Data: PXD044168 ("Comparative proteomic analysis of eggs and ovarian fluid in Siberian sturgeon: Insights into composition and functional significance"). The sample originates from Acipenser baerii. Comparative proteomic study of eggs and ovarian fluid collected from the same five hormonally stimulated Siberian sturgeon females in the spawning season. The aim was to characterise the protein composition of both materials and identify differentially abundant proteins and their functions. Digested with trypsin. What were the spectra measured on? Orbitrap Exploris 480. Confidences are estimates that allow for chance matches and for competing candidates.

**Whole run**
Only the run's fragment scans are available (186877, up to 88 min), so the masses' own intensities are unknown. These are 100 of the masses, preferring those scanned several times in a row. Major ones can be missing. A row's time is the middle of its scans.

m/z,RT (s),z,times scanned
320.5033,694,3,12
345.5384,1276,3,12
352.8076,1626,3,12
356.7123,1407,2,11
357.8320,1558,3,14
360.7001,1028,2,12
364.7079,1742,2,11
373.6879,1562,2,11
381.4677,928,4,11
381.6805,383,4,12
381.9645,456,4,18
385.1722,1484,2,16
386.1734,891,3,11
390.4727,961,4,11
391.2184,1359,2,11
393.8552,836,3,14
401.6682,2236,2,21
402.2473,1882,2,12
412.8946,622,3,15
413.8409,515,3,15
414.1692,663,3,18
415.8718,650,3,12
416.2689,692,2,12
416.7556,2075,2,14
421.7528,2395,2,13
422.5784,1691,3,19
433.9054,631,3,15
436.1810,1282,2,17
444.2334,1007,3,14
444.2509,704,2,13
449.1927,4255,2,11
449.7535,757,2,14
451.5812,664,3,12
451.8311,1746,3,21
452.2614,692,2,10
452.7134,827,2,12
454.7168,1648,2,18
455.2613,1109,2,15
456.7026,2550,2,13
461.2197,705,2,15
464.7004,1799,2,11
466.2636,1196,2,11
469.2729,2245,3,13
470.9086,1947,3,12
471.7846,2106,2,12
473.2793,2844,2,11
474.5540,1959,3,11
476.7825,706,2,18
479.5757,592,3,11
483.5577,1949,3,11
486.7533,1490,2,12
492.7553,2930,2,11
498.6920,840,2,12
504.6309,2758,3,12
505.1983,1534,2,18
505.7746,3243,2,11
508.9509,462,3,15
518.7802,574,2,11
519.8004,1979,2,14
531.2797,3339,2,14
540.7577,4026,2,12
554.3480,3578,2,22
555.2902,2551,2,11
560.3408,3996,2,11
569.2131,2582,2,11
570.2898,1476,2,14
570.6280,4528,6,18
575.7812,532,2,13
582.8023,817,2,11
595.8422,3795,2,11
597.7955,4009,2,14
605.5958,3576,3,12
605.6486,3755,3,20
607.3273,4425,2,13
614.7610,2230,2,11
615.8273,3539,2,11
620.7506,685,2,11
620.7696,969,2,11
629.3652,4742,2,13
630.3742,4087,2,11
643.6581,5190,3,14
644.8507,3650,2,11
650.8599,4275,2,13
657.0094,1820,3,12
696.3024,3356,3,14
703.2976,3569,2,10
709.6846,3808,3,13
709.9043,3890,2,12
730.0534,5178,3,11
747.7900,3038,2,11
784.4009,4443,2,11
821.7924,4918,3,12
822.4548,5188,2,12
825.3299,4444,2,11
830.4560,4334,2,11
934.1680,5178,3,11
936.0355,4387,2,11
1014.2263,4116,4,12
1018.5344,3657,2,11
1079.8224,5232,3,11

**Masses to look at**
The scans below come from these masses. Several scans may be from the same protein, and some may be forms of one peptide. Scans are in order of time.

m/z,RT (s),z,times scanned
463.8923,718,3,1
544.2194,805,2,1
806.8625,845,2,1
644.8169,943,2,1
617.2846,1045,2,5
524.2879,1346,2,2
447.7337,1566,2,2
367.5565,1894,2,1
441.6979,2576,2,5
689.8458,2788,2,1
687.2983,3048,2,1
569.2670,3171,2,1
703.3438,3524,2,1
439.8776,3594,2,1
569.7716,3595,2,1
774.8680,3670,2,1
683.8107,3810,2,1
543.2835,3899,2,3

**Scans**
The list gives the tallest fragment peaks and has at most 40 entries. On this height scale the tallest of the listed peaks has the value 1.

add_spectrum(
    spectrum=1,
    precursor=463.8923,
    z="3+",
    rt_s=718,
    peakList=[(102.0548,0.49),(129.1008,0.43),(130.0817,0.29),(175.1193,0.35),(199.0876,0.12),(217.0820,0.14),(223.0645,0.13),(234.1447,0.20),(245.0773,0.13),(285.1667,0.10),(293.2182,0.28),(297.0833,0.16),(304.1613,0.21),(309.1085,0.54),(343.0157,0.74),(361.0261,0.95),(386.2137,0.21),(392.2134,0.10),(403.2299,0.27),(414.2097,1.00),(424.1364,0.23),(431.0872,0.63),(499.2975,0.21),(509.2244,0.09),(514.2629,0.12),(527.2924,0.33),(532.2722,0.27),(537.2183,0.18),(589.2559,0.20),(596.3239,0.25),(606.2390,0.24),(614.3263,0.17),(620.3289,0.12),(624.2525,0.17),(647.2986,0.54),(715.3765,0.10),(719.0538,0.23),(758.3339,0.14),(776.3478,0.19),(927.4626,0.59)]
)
What each peak is: immonium E = 102.0548 | y1+ = 175.1193 | b3+ = 285.1667 | y2+ = 304.1613 | a4+ = 386.2137 | y3+ = 403.2299 | b4+ = 414.2097 | a5+ = 499.2975 | y4-H2O+ = 514.2629 | b5+ = 527.2924 | y4+ = 532.2722 | b6+ = 614.3263 | y5+ = 647.2986 | y6-H2O+ = 758.3339 | y6+ = 776.3478
Interpretation: RAGELSEDEVER
Conf.: 99%
Protein: Small ribosomal subunit protein uS13 (RPS18, A0A2Z4EE47, Acipenser baerii)

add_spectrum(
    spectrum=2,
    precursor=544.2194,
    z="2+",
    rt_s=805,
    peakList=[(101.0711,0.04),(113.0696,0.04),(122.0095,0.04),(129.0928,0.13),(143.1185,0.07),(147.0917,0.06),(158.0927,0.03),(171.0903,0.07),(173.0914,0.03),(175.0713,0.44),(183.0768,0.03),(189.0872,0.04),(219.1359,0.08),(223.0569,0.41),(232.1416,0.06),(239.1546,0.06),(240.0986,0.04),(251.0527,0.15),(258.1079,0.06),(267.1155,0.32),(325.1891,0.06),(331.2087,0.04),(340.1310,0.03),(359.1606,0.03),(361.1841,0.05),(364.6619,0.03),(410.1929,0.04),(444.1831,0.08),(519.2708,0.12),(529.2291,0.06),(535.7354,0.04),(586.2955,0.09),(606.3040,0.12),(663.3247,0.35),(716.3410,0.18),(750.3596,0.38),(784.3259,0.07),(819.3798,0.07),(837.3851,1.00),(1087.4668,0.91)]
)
What each peak is: y1-NH3+ = 158.0927 | internal SS = 175.0713 | a2+ = 223.0569 | y2+ = 232.1416 | b2+ = 251.0527 | y3+ = 331.2087 | y9-H2O++ = 410.1929 | y5+ = 519.2708 | y6+ = 606.3040 | y7+ = 663.3247 | y8+ = 750.3596 | y9-H2O+ = 819.3798 | y9+ = 837.3851
Interpretation: TC(+45.99)SSGSGMVGR
Conf.: 99%
Protein: Clusterin (EOD39_6311, A0A444UAK6, Acipenser ruthenus)

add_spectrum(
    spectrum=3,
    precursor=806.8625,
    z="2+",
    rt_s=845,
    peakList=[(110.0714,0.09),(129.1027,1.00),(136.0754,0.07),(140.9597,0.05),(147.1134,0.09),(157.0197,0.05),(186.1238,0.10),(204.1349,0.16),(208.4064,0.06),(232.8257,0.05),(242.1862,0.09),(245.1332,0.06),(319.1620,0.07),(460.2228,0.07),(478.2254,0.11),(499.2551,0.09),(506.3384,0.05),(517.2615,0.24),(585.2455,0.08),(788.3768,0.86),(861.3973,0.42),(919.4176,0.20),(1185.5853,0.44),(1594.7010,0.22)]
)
What each peak is: y1-H2O+ = 129.1027 | immonium Y = 136.0754 | y1+ = 147.1134 | y2-H2O+ = 186.1238 | y2+ = 204.1349 | y3+ = 319.1620 | b4-H2O+ = 460.2228 | b4+ = 478.2254 | y5-H2O+ = 499.2551 | y5+ = 517.2615 | y8+ = 788.3768 | y9+ = 919.4176
Interpretation: EGKYDTMPSSPTDGK
Conf.: 99%
Protein: Clusterin (EOD39_6311, A0A444UAK6, Acipenser ruthenus)

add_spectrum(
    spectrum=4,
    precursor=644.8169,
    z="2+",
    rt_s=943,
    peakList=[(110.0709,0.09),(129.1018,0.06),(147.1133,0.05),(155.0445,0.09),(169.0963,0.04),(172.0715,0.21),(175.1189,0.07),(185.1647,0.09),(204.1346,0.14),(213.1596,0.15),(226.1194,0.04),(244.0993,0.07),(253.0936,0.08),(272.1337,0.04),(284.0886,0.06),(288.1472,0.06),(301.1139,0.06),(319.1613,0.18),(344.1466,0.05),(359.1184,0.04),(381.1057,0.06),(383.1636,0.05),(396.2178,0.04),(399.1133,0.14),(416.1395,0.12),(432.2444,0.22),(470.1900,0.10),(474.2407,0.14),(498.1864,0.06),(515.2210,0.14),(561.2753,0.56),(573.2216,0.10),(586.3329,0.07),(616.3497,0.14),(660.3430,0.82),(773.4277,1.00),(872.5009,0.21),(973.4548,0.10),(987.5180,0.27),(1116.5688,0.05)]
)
What each peak is: b2-NH3+ = 155.0445 | b2+ = 172.0715 | y1+ = 175.1189 | internal VI-CO = 185.1647 | internal VI = 213.1596 | y2-NH3+ = 272.1337 | b3-NH3+ = 284.0886 | b3+ = 301.1139 | internal EDV = 344.1466 | internal NED = 359.1184 | b4-NH3+ = 399.1133 | b4+ = 416.1395 | y4+ = 474.2407 | b5-NH3+ = 498.1864 | y5+ = 561.2753 | y6+ = 660.3430 | y7+ = 773.4277 | y8+ = 872.5009 | y9+ = 987.5180 | y10+ = 1116.5688
Interpretation: GNEDVIVSGQNR as its M+1 isotope
Conf.: 99%
Protein: Clusterin (EOD39_6311, A0A444UAK6, Acipenser ruthenus)

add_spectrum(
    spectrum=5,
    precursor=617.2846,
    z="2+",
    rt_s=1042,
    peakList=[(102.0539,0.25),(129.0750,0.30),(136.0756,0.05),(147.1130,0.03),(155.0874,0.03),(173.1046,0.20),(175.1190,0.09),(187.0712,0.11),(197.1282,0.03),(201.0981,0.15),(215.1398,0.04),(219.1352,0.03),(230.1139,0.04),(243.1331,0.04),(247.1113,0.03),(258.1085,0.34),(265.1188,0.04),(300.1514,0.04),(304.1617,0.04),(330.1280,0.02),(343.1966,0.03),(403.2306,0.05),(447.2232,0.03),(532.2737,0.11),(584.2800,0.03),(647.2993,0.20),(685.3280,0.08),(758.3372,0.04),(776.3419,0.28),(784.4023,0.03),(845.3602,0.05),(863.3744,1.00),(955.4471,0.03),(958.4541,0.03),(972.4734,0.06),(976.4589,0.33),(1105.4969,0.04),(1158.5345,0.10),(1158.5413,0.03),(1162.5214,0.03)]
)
Relative to scan 1, the neutral mass is about 156.10 Da lighter. Recurring here: that scan's y1+, y2+, y3+, y4+, y5+ and y6+. Shifted by that mass: scan 1's b4+ to 258.1085 (b3+ here).
What each peak is: immonium E = 102.0539 | y1+ = 175.1190 | internal GE = 187.0712 | internal EL-CO = 215.1398 | a3+ = 230.1139 | internal EL = 243.1331 | b3+ = 258.1085 | y2+ = 304.1617 | y3+ = 403.2306 | y4+ = 532.2737 | y5+ = 647.2993 | y6-H2O+ = 758.3372 | y6+ = 776.3419 | y7-H2O+ = 845.3602 | y7+ = 863.3744 | y8-H2O+ = 958.4541 | y8+ = 976.4589 | y9+ = 1105.4969 | y10+ = 1162.5214
Interpretation: AGELSEDEVER
Conf.: 99%
Protein: Small ribosomal subunit protein uS13 (RPS18, A0A2Z4EE47, Acipenser baerii)

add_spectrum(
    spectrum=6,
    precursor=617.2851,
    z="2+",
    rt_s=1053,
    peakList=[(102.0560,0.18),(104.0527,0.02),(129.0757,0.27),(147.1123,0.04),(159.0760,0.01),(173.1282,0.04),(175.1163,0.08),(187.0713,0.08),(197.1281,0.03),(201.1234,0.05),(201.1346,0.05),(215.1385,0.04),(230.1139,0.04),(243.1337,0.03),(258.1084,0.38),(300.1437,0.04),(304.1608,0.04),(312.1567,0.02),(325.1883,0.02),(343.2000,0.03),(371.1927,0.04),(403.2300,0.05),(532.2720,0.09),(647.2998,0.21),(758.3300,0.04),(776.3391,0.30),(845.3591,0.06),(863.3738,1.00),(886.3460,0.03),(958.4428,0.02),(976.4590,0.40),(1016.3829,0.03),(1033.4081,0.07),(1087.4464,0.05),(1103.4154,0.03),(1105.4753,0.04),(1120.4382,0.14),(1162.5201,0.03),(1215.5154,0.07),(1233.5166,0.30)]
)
Same precursor as scan 5 and at about the same time. Recurring here: that scan's y2+, y3+, y4+, y5+, y6+, y7+, y8+ and y10+.
What each peak is: immonium E = 102.0560 | internal GE-CO = 159.0760 | internal LS-CO = 173.1282 | y1+ = 175.1163 | internal GE = 187.0713 | internal LS = 201.1234 | internal EL-CO = 215.1385 | a3+ = 230.1139 | internal EL = 243.1337 | b3+ = 258.1084 | y2+ = 304.1608 | a4+ = 343.2000 | b4+ = 371.1927 | y3+ = 403.2300 | y4+ = 532.2720 | y5+ = 647.2998 | y6-H2O+ = 758.3300 | y6+ = 776.3391 | y7-H2O+ = 845.3591 | y7+ = 863.3738 | y8-H2O+ = 958.4428 | y8+ = 976.4590 | y10+ = 1162.5201
Interpretation: AGELSEDEVER
Conf.: 99%
Protein: Small ribosomal subunit protein uS13 (RPS18, A0A2Z4EE47, Acipenser baerii)

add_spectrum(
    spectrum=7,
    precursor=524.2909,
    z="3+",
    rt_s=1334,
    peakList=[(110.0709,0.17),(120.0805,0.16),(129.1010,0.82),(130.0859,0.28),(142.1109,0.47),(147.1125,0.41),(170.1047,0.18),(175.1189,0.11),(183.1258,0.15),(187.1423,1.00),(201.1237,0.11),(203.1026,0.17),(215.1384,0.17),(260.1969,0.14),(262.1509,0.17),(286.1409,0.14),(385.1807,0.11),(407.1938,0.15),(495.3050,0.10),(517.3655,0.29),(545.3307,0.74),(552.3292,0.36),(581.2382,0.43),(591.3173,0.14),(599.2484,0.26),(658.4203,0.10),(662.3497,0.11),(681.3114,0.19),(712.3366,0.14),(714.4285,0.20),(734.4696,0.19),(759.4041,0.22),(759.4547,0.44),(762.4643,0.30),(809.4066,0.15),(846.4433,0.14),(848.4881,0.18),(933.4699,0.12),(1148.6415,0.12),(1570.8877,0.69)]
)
What each peak is: immonium F = 120.0805 | y1-H2O+ = 129.1010 | y1-NH3+ = 130.0859 | y1+ = 147.1125 | b3-H2O++ = 175.1189 | b4+ = 495.3050 | b5+ = 552.3292 | y5+ = 681.3114 | a7+ = 734.4696 | b7+ = 762.4643 | y6+ = 809.4066 | b10+ = 1148.6415
Interpretation: RPLQGPLKEEFEK
Conf.: 99%
Protein: Clusterin (EOD39_6311, A0A444UAK6, Acipenser ruthenus)

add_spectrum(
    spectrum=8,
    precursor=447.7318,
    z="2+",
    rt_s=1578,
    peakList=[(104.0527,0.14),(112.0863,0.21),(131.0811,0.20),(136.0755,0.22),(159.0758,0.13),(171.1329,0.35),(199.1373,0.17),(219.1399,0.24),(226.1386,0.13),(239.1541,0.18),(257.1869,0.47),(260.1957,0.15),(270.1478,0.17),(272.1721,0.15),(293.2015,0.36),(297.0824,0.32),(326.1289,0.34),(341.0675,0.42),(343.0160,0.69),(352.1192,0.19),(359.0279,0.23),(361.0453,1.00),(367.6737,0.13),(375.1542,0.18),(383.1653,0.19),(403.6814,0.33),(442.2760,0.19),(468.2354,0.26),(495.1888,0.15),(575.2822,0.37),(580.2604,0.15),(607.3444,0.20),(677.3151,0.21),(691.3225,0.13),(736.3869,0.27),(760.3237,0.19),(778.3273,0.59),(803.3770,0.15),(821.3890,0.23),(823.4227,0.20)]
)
What each peak is: a2+ = 131.0811 | b2+ = 159.0758 | y2+ = 260.1957 | y5+ = 607.3444 | y6+ = 736.3869 | y7+ = 823.4227
Interpretation: ASEEAFLK
Conf.: 65%
Protein: Clathrin light chain (EOD39_19268, A0A444URI7, Acipenser ruthenus), if the peptide is right

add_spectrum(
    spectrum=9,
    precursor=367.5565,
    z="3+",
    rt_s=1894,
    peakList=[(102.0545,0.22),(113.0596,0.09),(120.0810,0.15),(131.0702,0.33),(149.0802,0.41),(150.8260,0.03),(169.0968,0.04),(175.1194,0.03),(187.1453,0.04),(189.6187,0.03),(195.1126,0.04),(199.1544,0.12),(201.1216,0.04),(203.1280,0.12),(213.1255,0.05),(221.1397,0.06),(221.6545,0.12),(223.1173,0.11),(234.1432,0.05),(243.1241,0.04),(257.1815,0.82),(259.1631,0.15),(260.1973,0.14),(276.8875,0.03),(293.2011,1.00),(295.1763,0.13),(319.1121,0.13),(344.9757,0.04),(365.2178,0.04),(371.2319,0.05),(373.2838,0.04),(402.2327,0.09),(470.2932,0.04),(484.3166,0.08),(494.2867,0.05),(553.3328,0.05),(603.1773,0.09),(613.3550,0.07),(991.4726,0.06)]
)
What each peak is: immonium E = 102.0545 | y3++ = 187.1453 | y2+ = 260.1973 | b3+ = 371.2319 | y3+ = 373.2838 | b4+ = 470.2932 | y4-H2O+ = 484.3166 | y8++ = 494.2867 | y5-H2O+ = 613.3550
Interpretation: LKEVEELIK
Conf.: 80%
Protein: Proteasome subunit alpha type (Psma4, A0AAD8D1P6, Acipenser oxyrinchus), if the peptide is right

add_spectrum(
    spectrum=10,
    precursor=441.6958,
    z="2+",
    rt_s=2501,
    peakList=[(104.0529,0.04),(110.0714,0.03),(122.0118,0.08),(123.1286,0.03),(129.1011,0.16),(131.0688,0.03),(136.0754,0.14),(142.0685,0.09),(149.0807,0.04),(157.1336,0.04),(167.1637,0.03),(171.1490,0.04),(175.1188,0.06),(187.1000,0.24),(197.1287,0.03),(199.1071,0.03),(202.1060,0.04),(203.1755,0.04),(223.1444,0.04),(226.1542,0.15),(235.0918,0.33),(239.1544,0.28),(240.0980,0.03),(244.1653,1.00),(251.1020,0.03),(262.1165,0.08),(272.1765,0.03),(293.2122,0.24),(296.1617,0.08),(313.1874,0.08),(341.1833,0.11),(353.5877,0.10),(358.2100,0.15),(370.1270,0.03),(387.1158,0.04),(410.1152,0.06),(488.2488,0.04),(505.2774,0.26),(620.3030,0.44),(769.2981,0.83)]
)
What each peak is: y1-H2O+ = 129.1011 | y2-H2O+ = 226.1542 | a2+ = 235.0918 | y2+ = 244.1653 | internal FN = 262.1165 | y3-NH3+ = 341.1833 | y3+ = 358.2100 | y4-NH3+ = 488.2488 | y4+ = 505.2774 | y5+ = 620.3030 | y6+ = 769.2981
Interpretation: LC(+45.99)DFNPK
Conf.: 99%
Protein: Clathrin light chain (EOD39_19268, A0A444URI7, Acipenser ruthenus)

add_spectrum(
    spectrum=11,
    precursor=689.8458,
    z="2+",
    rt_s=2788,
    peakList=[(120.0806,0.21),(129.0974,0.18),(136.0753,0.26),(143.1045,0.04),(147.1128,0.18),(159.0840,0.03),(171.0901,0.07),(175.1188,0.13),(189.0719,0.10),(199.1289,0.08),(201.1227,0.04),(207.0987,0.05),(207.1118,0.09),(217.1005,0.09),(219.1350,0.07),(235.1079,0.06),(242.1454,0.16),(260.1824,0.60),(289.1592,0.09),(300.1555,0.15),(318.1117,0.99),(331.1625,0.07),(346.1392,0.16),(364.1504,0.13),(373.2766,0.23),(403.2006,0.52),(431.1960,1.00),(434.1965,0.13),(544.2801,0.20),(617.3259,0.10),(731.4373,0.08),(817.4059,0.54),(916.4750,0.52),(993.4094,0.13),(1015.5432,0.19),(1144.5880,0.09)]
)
What each peak is: immonium F = 120.0806 | y1+ = 175.1188 | a2+ = 207.1118 | b2-H2O+ = 217.1005 | b2+ = 235.1079 | internal VAE = 300.1555 | b3-H2O+ = 346.1392 | b3+ = 364.1504 | b5-H2O+ = 544.2801 | y5+ = 617.3259 | y7+ = 817.4059 | y8+ = 916.4750 | y9+ = 1015.5432 | y10+ = 1144.5880
Interpretation: FSEVVAEEALER
Conf.: 99%
Protein: Clusterin (EOD39_6311, A0A444UAK6, Acipenser ruthenus)

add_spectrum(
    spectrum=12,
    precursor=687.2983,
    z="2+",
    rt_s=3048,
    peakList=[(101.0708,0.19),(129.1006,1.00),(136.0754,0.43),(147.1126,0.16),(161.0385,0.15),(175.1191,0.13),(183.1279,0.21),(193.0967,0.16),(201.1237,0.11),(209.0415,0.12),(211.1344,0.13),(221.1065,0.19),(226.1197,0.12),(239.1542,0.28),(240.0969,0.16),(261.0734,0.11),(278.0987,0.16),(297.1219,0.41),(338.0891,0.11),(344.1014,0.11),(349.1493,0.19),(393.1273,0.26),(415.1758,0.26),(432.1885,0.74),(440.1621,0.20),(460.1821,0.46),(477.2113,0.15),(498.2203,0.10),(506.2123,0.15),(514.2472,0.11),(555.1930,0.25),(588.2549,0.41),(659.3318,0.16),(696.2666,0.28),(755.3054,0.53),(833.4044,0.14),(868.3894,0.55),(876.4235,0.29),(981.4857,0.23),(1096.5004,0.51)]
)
What each peak is: y1-H2O+ = 129.1006 | y1+ = 147.1126 | b2-NH3+ = 261.0734 | b2+ = 278.0987 | b3+ = 393.1273 | y4+ = 440.1621 | b4+ = 506.2123 | y5+ = 555.1930 | y7+ = 755.3054 | y8+ = 868.3894 | y10+ = 1096.5004
Interpretation: C(+45.99)KDILSIDC(+45.99)SGK
Conf.: 99%
Protein: Clusterin (EOD39_6311, A0A444UAK6, Acipenser ruthenus)

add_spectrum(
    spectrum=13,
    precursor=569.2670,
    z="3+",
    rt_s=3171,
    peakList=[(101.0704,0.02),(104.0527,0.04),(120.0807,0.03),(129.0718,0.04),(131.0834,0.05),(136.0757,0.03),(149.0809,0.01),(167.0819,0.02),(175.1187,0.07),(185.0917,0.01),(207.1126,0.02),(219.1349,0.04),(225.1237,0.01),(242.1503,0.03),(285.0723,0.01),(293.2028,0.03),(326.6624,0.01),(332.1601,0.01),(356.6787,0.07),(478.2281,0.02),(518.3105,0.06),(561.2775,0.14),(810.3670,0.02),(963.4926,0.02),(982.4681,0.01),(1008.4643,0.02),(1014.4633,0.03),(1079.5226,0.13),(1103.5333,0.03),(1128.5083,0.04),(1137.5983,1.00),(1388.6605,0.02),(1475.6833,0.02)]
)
What each peak is: immonium M = 104.0527 | immonium F = 120.0807 | y1+ = 175.1187 | y4+ = 518.3105 | y8+ = 1014.4633 | y9+ = 1128.5083 | y11+ = 1388.6605 | y12+ = 1475.6833
Interpretation: MPSFLNDEDHPFVR as its M+2 isotope
Conf.: 90%
Protein: Clusterin (EOD39_6311, A0A444UAK6, Acipenser ruthenus)

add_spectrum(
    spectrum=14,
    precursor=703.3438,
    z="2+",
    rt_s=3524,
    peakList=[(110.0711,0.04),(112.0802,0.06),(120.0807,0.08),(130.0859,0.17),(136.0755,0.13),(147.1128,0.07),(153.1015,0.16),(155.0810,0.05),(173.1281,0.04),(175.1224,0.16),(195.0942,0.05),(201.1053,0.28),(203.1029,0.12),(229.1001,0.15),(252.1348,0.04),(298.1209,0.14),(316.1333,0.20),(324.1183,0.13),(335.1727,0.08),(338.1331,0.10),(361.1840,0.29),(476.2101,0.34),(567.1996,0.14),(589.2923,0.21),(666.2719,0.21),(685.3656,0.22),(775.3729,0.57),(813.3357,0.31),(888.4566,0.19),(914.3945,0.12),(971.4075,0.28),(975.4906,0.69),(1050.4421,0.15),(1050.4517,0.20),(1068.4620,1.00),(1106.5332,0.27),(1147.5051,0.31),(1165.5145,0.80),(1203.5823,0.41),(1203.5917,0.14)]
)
What each peak is: b2+ = 203.1029 | internal PMS-H2O = 298.1209 | internal PMS = 316.1333 | y3+ = 361.1840 | y4+ = 476.2101 | y5+ = 589.2923 | y6+ = 775.3729 | y7+ = 888.4566 | y8+ = 975.4906 | y9+ = 1106.5332 | y10+ = 1203.5823
Interpretation: TTPMSIWIN(+0.98)GER
Conf.: 99%
Protein: Clusterin (EOD39_6311, A0A444UAK6, Acipenser ruthenus)

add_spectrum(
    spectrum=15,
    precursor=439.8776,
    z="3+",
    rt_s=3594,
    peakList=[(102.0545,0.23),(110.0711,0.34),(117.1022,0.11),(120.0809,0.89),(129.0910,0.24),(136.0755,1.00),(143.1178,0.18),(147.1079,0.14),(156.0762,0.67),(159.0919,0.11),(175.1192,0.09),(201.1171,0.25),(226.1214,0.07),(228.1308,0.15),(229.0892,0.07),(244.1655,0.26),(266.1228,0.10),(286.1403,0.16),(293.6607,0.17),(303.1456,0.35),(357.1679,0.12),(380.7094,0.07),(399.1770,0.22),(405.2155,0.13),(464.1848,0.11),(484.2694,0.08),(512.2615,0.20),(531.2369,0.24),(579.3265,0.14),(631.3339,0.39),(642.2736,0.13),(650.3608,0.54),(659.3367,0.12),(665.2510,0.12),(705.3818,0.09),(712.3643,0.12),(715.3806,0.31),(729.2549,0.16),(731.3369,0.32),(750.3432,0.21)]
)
What each peak is: immonium H = 110.0711 | immonium F = 120.0809 | y1+ = 156.0762 | y4++ = 266.1228 | y2+ = 303.1456 | b4+ = 399.1770 | a5+ = 484.2694 | b5+ = 512.2615 | y4+ = 531.2369 | a6+ = 631.3339 | y5-NH3+ = 642.2736 | b6+ = 659.3367
Interpretation: GFHGLFQPMFH
Conf.: 99%
Protein: Clusterin (EOD39_6311, A0A444UAK6, Acipenser ruthenus)

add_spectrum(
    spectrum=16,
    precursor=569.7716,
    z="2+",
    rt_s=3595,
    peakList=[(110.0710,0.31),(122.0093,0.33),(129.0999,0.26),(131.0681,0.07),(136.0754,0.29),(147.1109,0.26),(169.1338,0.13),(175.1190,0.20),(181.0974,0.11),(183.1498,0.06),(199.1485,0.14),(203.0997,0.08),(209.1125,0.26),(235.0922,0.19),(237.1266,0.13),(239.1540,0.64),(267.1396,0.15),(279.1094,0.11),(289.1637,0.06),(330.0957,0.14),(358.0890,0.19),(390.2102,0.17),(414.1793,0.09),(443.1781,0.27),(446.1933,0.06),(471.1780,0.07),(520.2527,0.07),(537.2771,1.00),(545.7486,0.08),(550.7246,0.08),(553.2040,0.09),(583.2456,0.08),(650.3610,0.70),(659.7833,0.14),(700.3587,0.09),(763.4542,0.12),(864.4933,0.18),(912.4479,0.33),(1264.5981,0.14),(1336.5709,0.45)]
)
What each peak is: y1+ = 175.1190 | y2+ = 289.1637 | b3-H2O+ = 358.0890 | y3+ = 390.2102 | b4-H2O+ = 471.1780 | y4-NH3+ = 520.2527 | y4+ = 537.2771 | y5+ = 650.3610 | y6+ = 763.4542 | y7+ = 912.4479
Interpretation: EPC(+45.99)LIFTNR
Conf.: 99%
Protein: Very low-density lipoprotein receptor (EOD39_6254, A0A662YY43, Acipenser ruthenus)

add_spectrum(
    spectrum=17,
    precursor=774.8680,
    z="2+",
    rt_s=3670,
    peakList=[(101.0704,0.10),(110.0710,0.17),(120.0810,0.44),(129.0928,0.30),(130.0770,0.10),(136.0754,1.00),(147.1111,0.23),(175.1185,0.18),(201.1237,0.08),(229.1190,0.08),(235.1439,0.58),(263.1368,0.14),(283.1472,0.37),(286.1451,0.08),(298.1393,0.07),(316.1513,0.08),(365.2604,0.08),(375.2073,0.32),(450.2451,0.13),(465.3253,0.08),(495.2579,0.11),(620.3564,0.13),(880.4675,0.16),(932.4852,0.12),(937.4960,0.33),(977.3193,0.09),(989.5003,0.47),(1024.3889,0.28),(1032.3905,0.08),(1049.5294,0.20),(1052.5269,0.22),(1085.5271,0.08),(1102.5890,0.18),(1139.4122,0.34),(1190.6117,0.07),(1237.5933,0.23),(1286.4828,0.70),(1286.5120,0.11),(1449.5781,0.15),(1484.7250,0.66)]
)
What each peak is: nothing assigned
Interpretation: none found

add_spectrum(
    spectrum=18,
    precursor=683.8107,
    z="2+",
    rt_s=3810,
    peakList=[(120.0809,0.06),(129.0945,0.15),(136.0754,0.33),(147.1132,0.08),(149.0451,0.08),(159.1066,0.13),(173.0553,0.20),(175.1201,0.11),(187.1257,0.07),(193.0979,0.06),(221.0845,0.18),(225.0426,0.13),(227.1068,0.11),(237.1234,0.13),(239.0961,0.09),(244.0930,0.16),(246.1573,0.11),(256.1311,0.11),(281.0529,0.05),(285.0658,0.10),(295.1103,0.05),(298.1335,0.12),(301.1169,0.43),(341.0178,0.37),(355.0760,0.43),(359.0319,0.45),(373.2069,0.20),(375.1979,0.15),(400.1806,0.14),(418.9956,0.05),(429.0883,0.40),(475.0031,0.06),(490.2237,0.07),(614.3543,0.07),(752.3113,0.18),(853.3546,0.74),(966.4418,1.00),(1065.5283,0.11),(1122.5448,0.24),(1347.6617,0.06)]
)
What each peak is: b2+ = 173.0553 | y1+ = 175.1201 | b3+ = 244.0930 | y2+ = 246.1573 | b4+ = 301.1169 | y3+ = 375.1979 | b5+ = 400.1806 | y4+ = 490.2237 | y6+ = 752.3113 | y7+ = 853.3546 | y8+ = 966.4418 | y10+ = 1122.5448
Interpretation: DGAGVITC(+45.99)LDEAR as its M+1 isotope
Conf.: 99%
Protein: E1 ubiquitin-activating enzyme (EOD39_15388, A0A662YJI9, Acipenser ruthenus)

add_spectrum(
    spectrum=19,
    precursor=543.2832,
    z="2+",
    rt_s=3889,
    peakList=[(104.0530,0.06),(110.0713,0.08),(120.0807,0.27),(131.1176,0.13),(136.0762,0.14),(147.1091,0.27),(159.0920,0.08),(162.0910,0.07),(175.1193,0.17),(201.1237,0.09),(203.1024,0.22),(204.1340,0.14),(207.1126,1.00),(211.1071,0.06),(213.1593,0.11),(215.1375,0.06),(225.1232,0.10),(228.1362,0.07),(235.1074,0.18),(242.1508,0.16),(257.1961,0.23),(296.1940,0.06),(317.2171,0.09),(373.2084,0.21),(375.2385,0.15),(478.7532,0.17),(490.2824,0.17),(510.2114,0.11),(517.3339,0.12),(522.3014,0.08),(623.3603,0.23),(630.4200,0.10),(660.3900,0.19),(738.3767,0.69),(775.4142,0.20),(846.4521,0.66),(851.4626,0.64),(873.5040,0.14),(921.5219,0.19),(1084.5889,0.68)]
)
What each peak is: immonium F = 120.0807 | y1+ = 175.1193 | a2+ = 207.1126 | b2+ = 235.1074 | y3+ = 375.2385 | y4+ = 522.3014 | y5+ = 623.3603 | y6+ = 738.3767 | y7+ = 851.4626
Interpretation: SFIDTFISR
Conf.: 99%
Protein: Cytochrome P450 2K1-like (cyp2k1, A0AAD8CP86, Acipenser oxyrinchus)

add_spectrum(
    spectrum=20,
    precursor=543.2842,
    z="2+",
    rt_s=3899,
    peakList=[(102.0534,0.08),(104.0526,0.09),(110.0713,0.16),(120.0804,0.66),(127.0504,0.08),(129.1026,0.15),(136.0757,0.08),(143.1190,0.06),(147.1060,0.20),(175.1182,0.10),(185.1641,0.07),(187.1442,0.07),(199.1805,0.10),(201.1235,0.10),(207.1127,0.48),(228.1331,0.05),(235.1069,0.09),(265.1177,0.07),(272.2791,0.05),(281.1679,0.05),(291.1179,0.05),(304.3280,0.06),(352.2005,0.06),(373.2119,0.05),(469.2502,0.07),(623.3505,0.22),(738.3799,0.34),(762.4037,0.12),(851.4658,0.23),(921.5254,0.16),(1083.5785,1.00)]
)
The same precursor as scan 19 and at about the same time. The peaks in common include scan 19's b2+, y1+, y5+, y6+ and y7+.
What each peak is: immonium F = 120.0804 | y1+ = 175.1182 | internal IS = 201.1235 | a2+ = 207.1127 | b2+ = 235.1069 | y5+ = 623.3505 | y6+ = 738.3799 | y7+ = 851.4658
Interpretation: SFIDTFISR
Conf.: 98%
Protein: Cytochrome P450 2K1-like (cyp2k1, A0AAD8CP86, Acipenser oxyrinchus)

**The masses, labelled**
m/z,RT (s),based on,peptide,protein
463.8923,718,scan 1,RAGELSEDEVER,RPS18
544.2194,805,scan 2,TC(+45.99)SSGSGMVGR,Clusterin (A0A444UAK6)
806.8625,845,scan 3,EGKYDTMPSSPTDGK,Clusterin (A0A444UAK6)
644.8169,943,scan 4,GNEDVIVSGQNR as its M+1 isotope,Clusterin (A0A444UAK6)
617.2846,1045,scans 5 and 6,AGELSEDEVER,RPS18
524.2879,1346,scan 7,RPLQGPLKEEFEK,Clusterin (A0A444UAK6)
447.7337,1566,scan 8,ASEEAFLK (uncertain),"Clathrin light chain (A0A444URI7), if the peptide is right"
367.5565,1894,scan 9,LKEVEELIK (uncertain),"Psma4, if the peptide is right"
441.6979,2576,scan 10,LC(+45.99)DFNPK,Clathrin light chain (A0A444URI7)
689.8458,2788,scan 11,FSEVVAEEALER,Clusterin (A0A444UAK6)
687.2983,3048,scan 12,C(+45.99)KDILSIDC(+45.99)SGK,Clusterin (A0A444UAK6)
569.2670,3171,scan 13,MPSFLNDEDHPFVR as its M+2 isotope,Clusterin (A0A444UAK6)
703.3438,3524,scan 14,TTPMSIWIN(+0.98)GER,Clusterin (A0A444UAK6)
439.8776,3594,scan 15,GFHGLFQPMFH,Clusterin (A0A444UAK6)
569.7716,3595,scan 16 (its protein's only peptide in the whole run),EPC(+45.99)LIFTNR,Very low-density lipoprotein receptor (A0A662YY43) (rests on one peptide)
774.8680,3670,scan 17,unassigned,-
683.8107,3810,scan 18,DGAGVITC(+45.99)LDEAR as its M+1 isotope,E1 ubiquitin-activating enzyme (A0A662YJI9)
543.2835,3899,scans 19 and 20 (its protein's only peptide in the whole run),SFIDTFISR,cyp2k1 (rests on one peptide)

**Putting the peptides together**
- Scans 1, 5 and 6: 2 peptides of Small ribosomal subunit protein uS13 (RPS18, A0A2Z4EE47, Acipenser baerii). These scans cover residues 55-66 of its 152 residues.
- Scans 2, 3, 4, 7, 11, 12, 13, 14 and 15: 9 peptides of Clusterin (EOD39_6311, A0A444UAK6, Acipenser ruthenus). These scans cover residues 162-172, 181-192, 250-263, 277-287, 303-329, 355-379 and 479-490 of its 499 residues.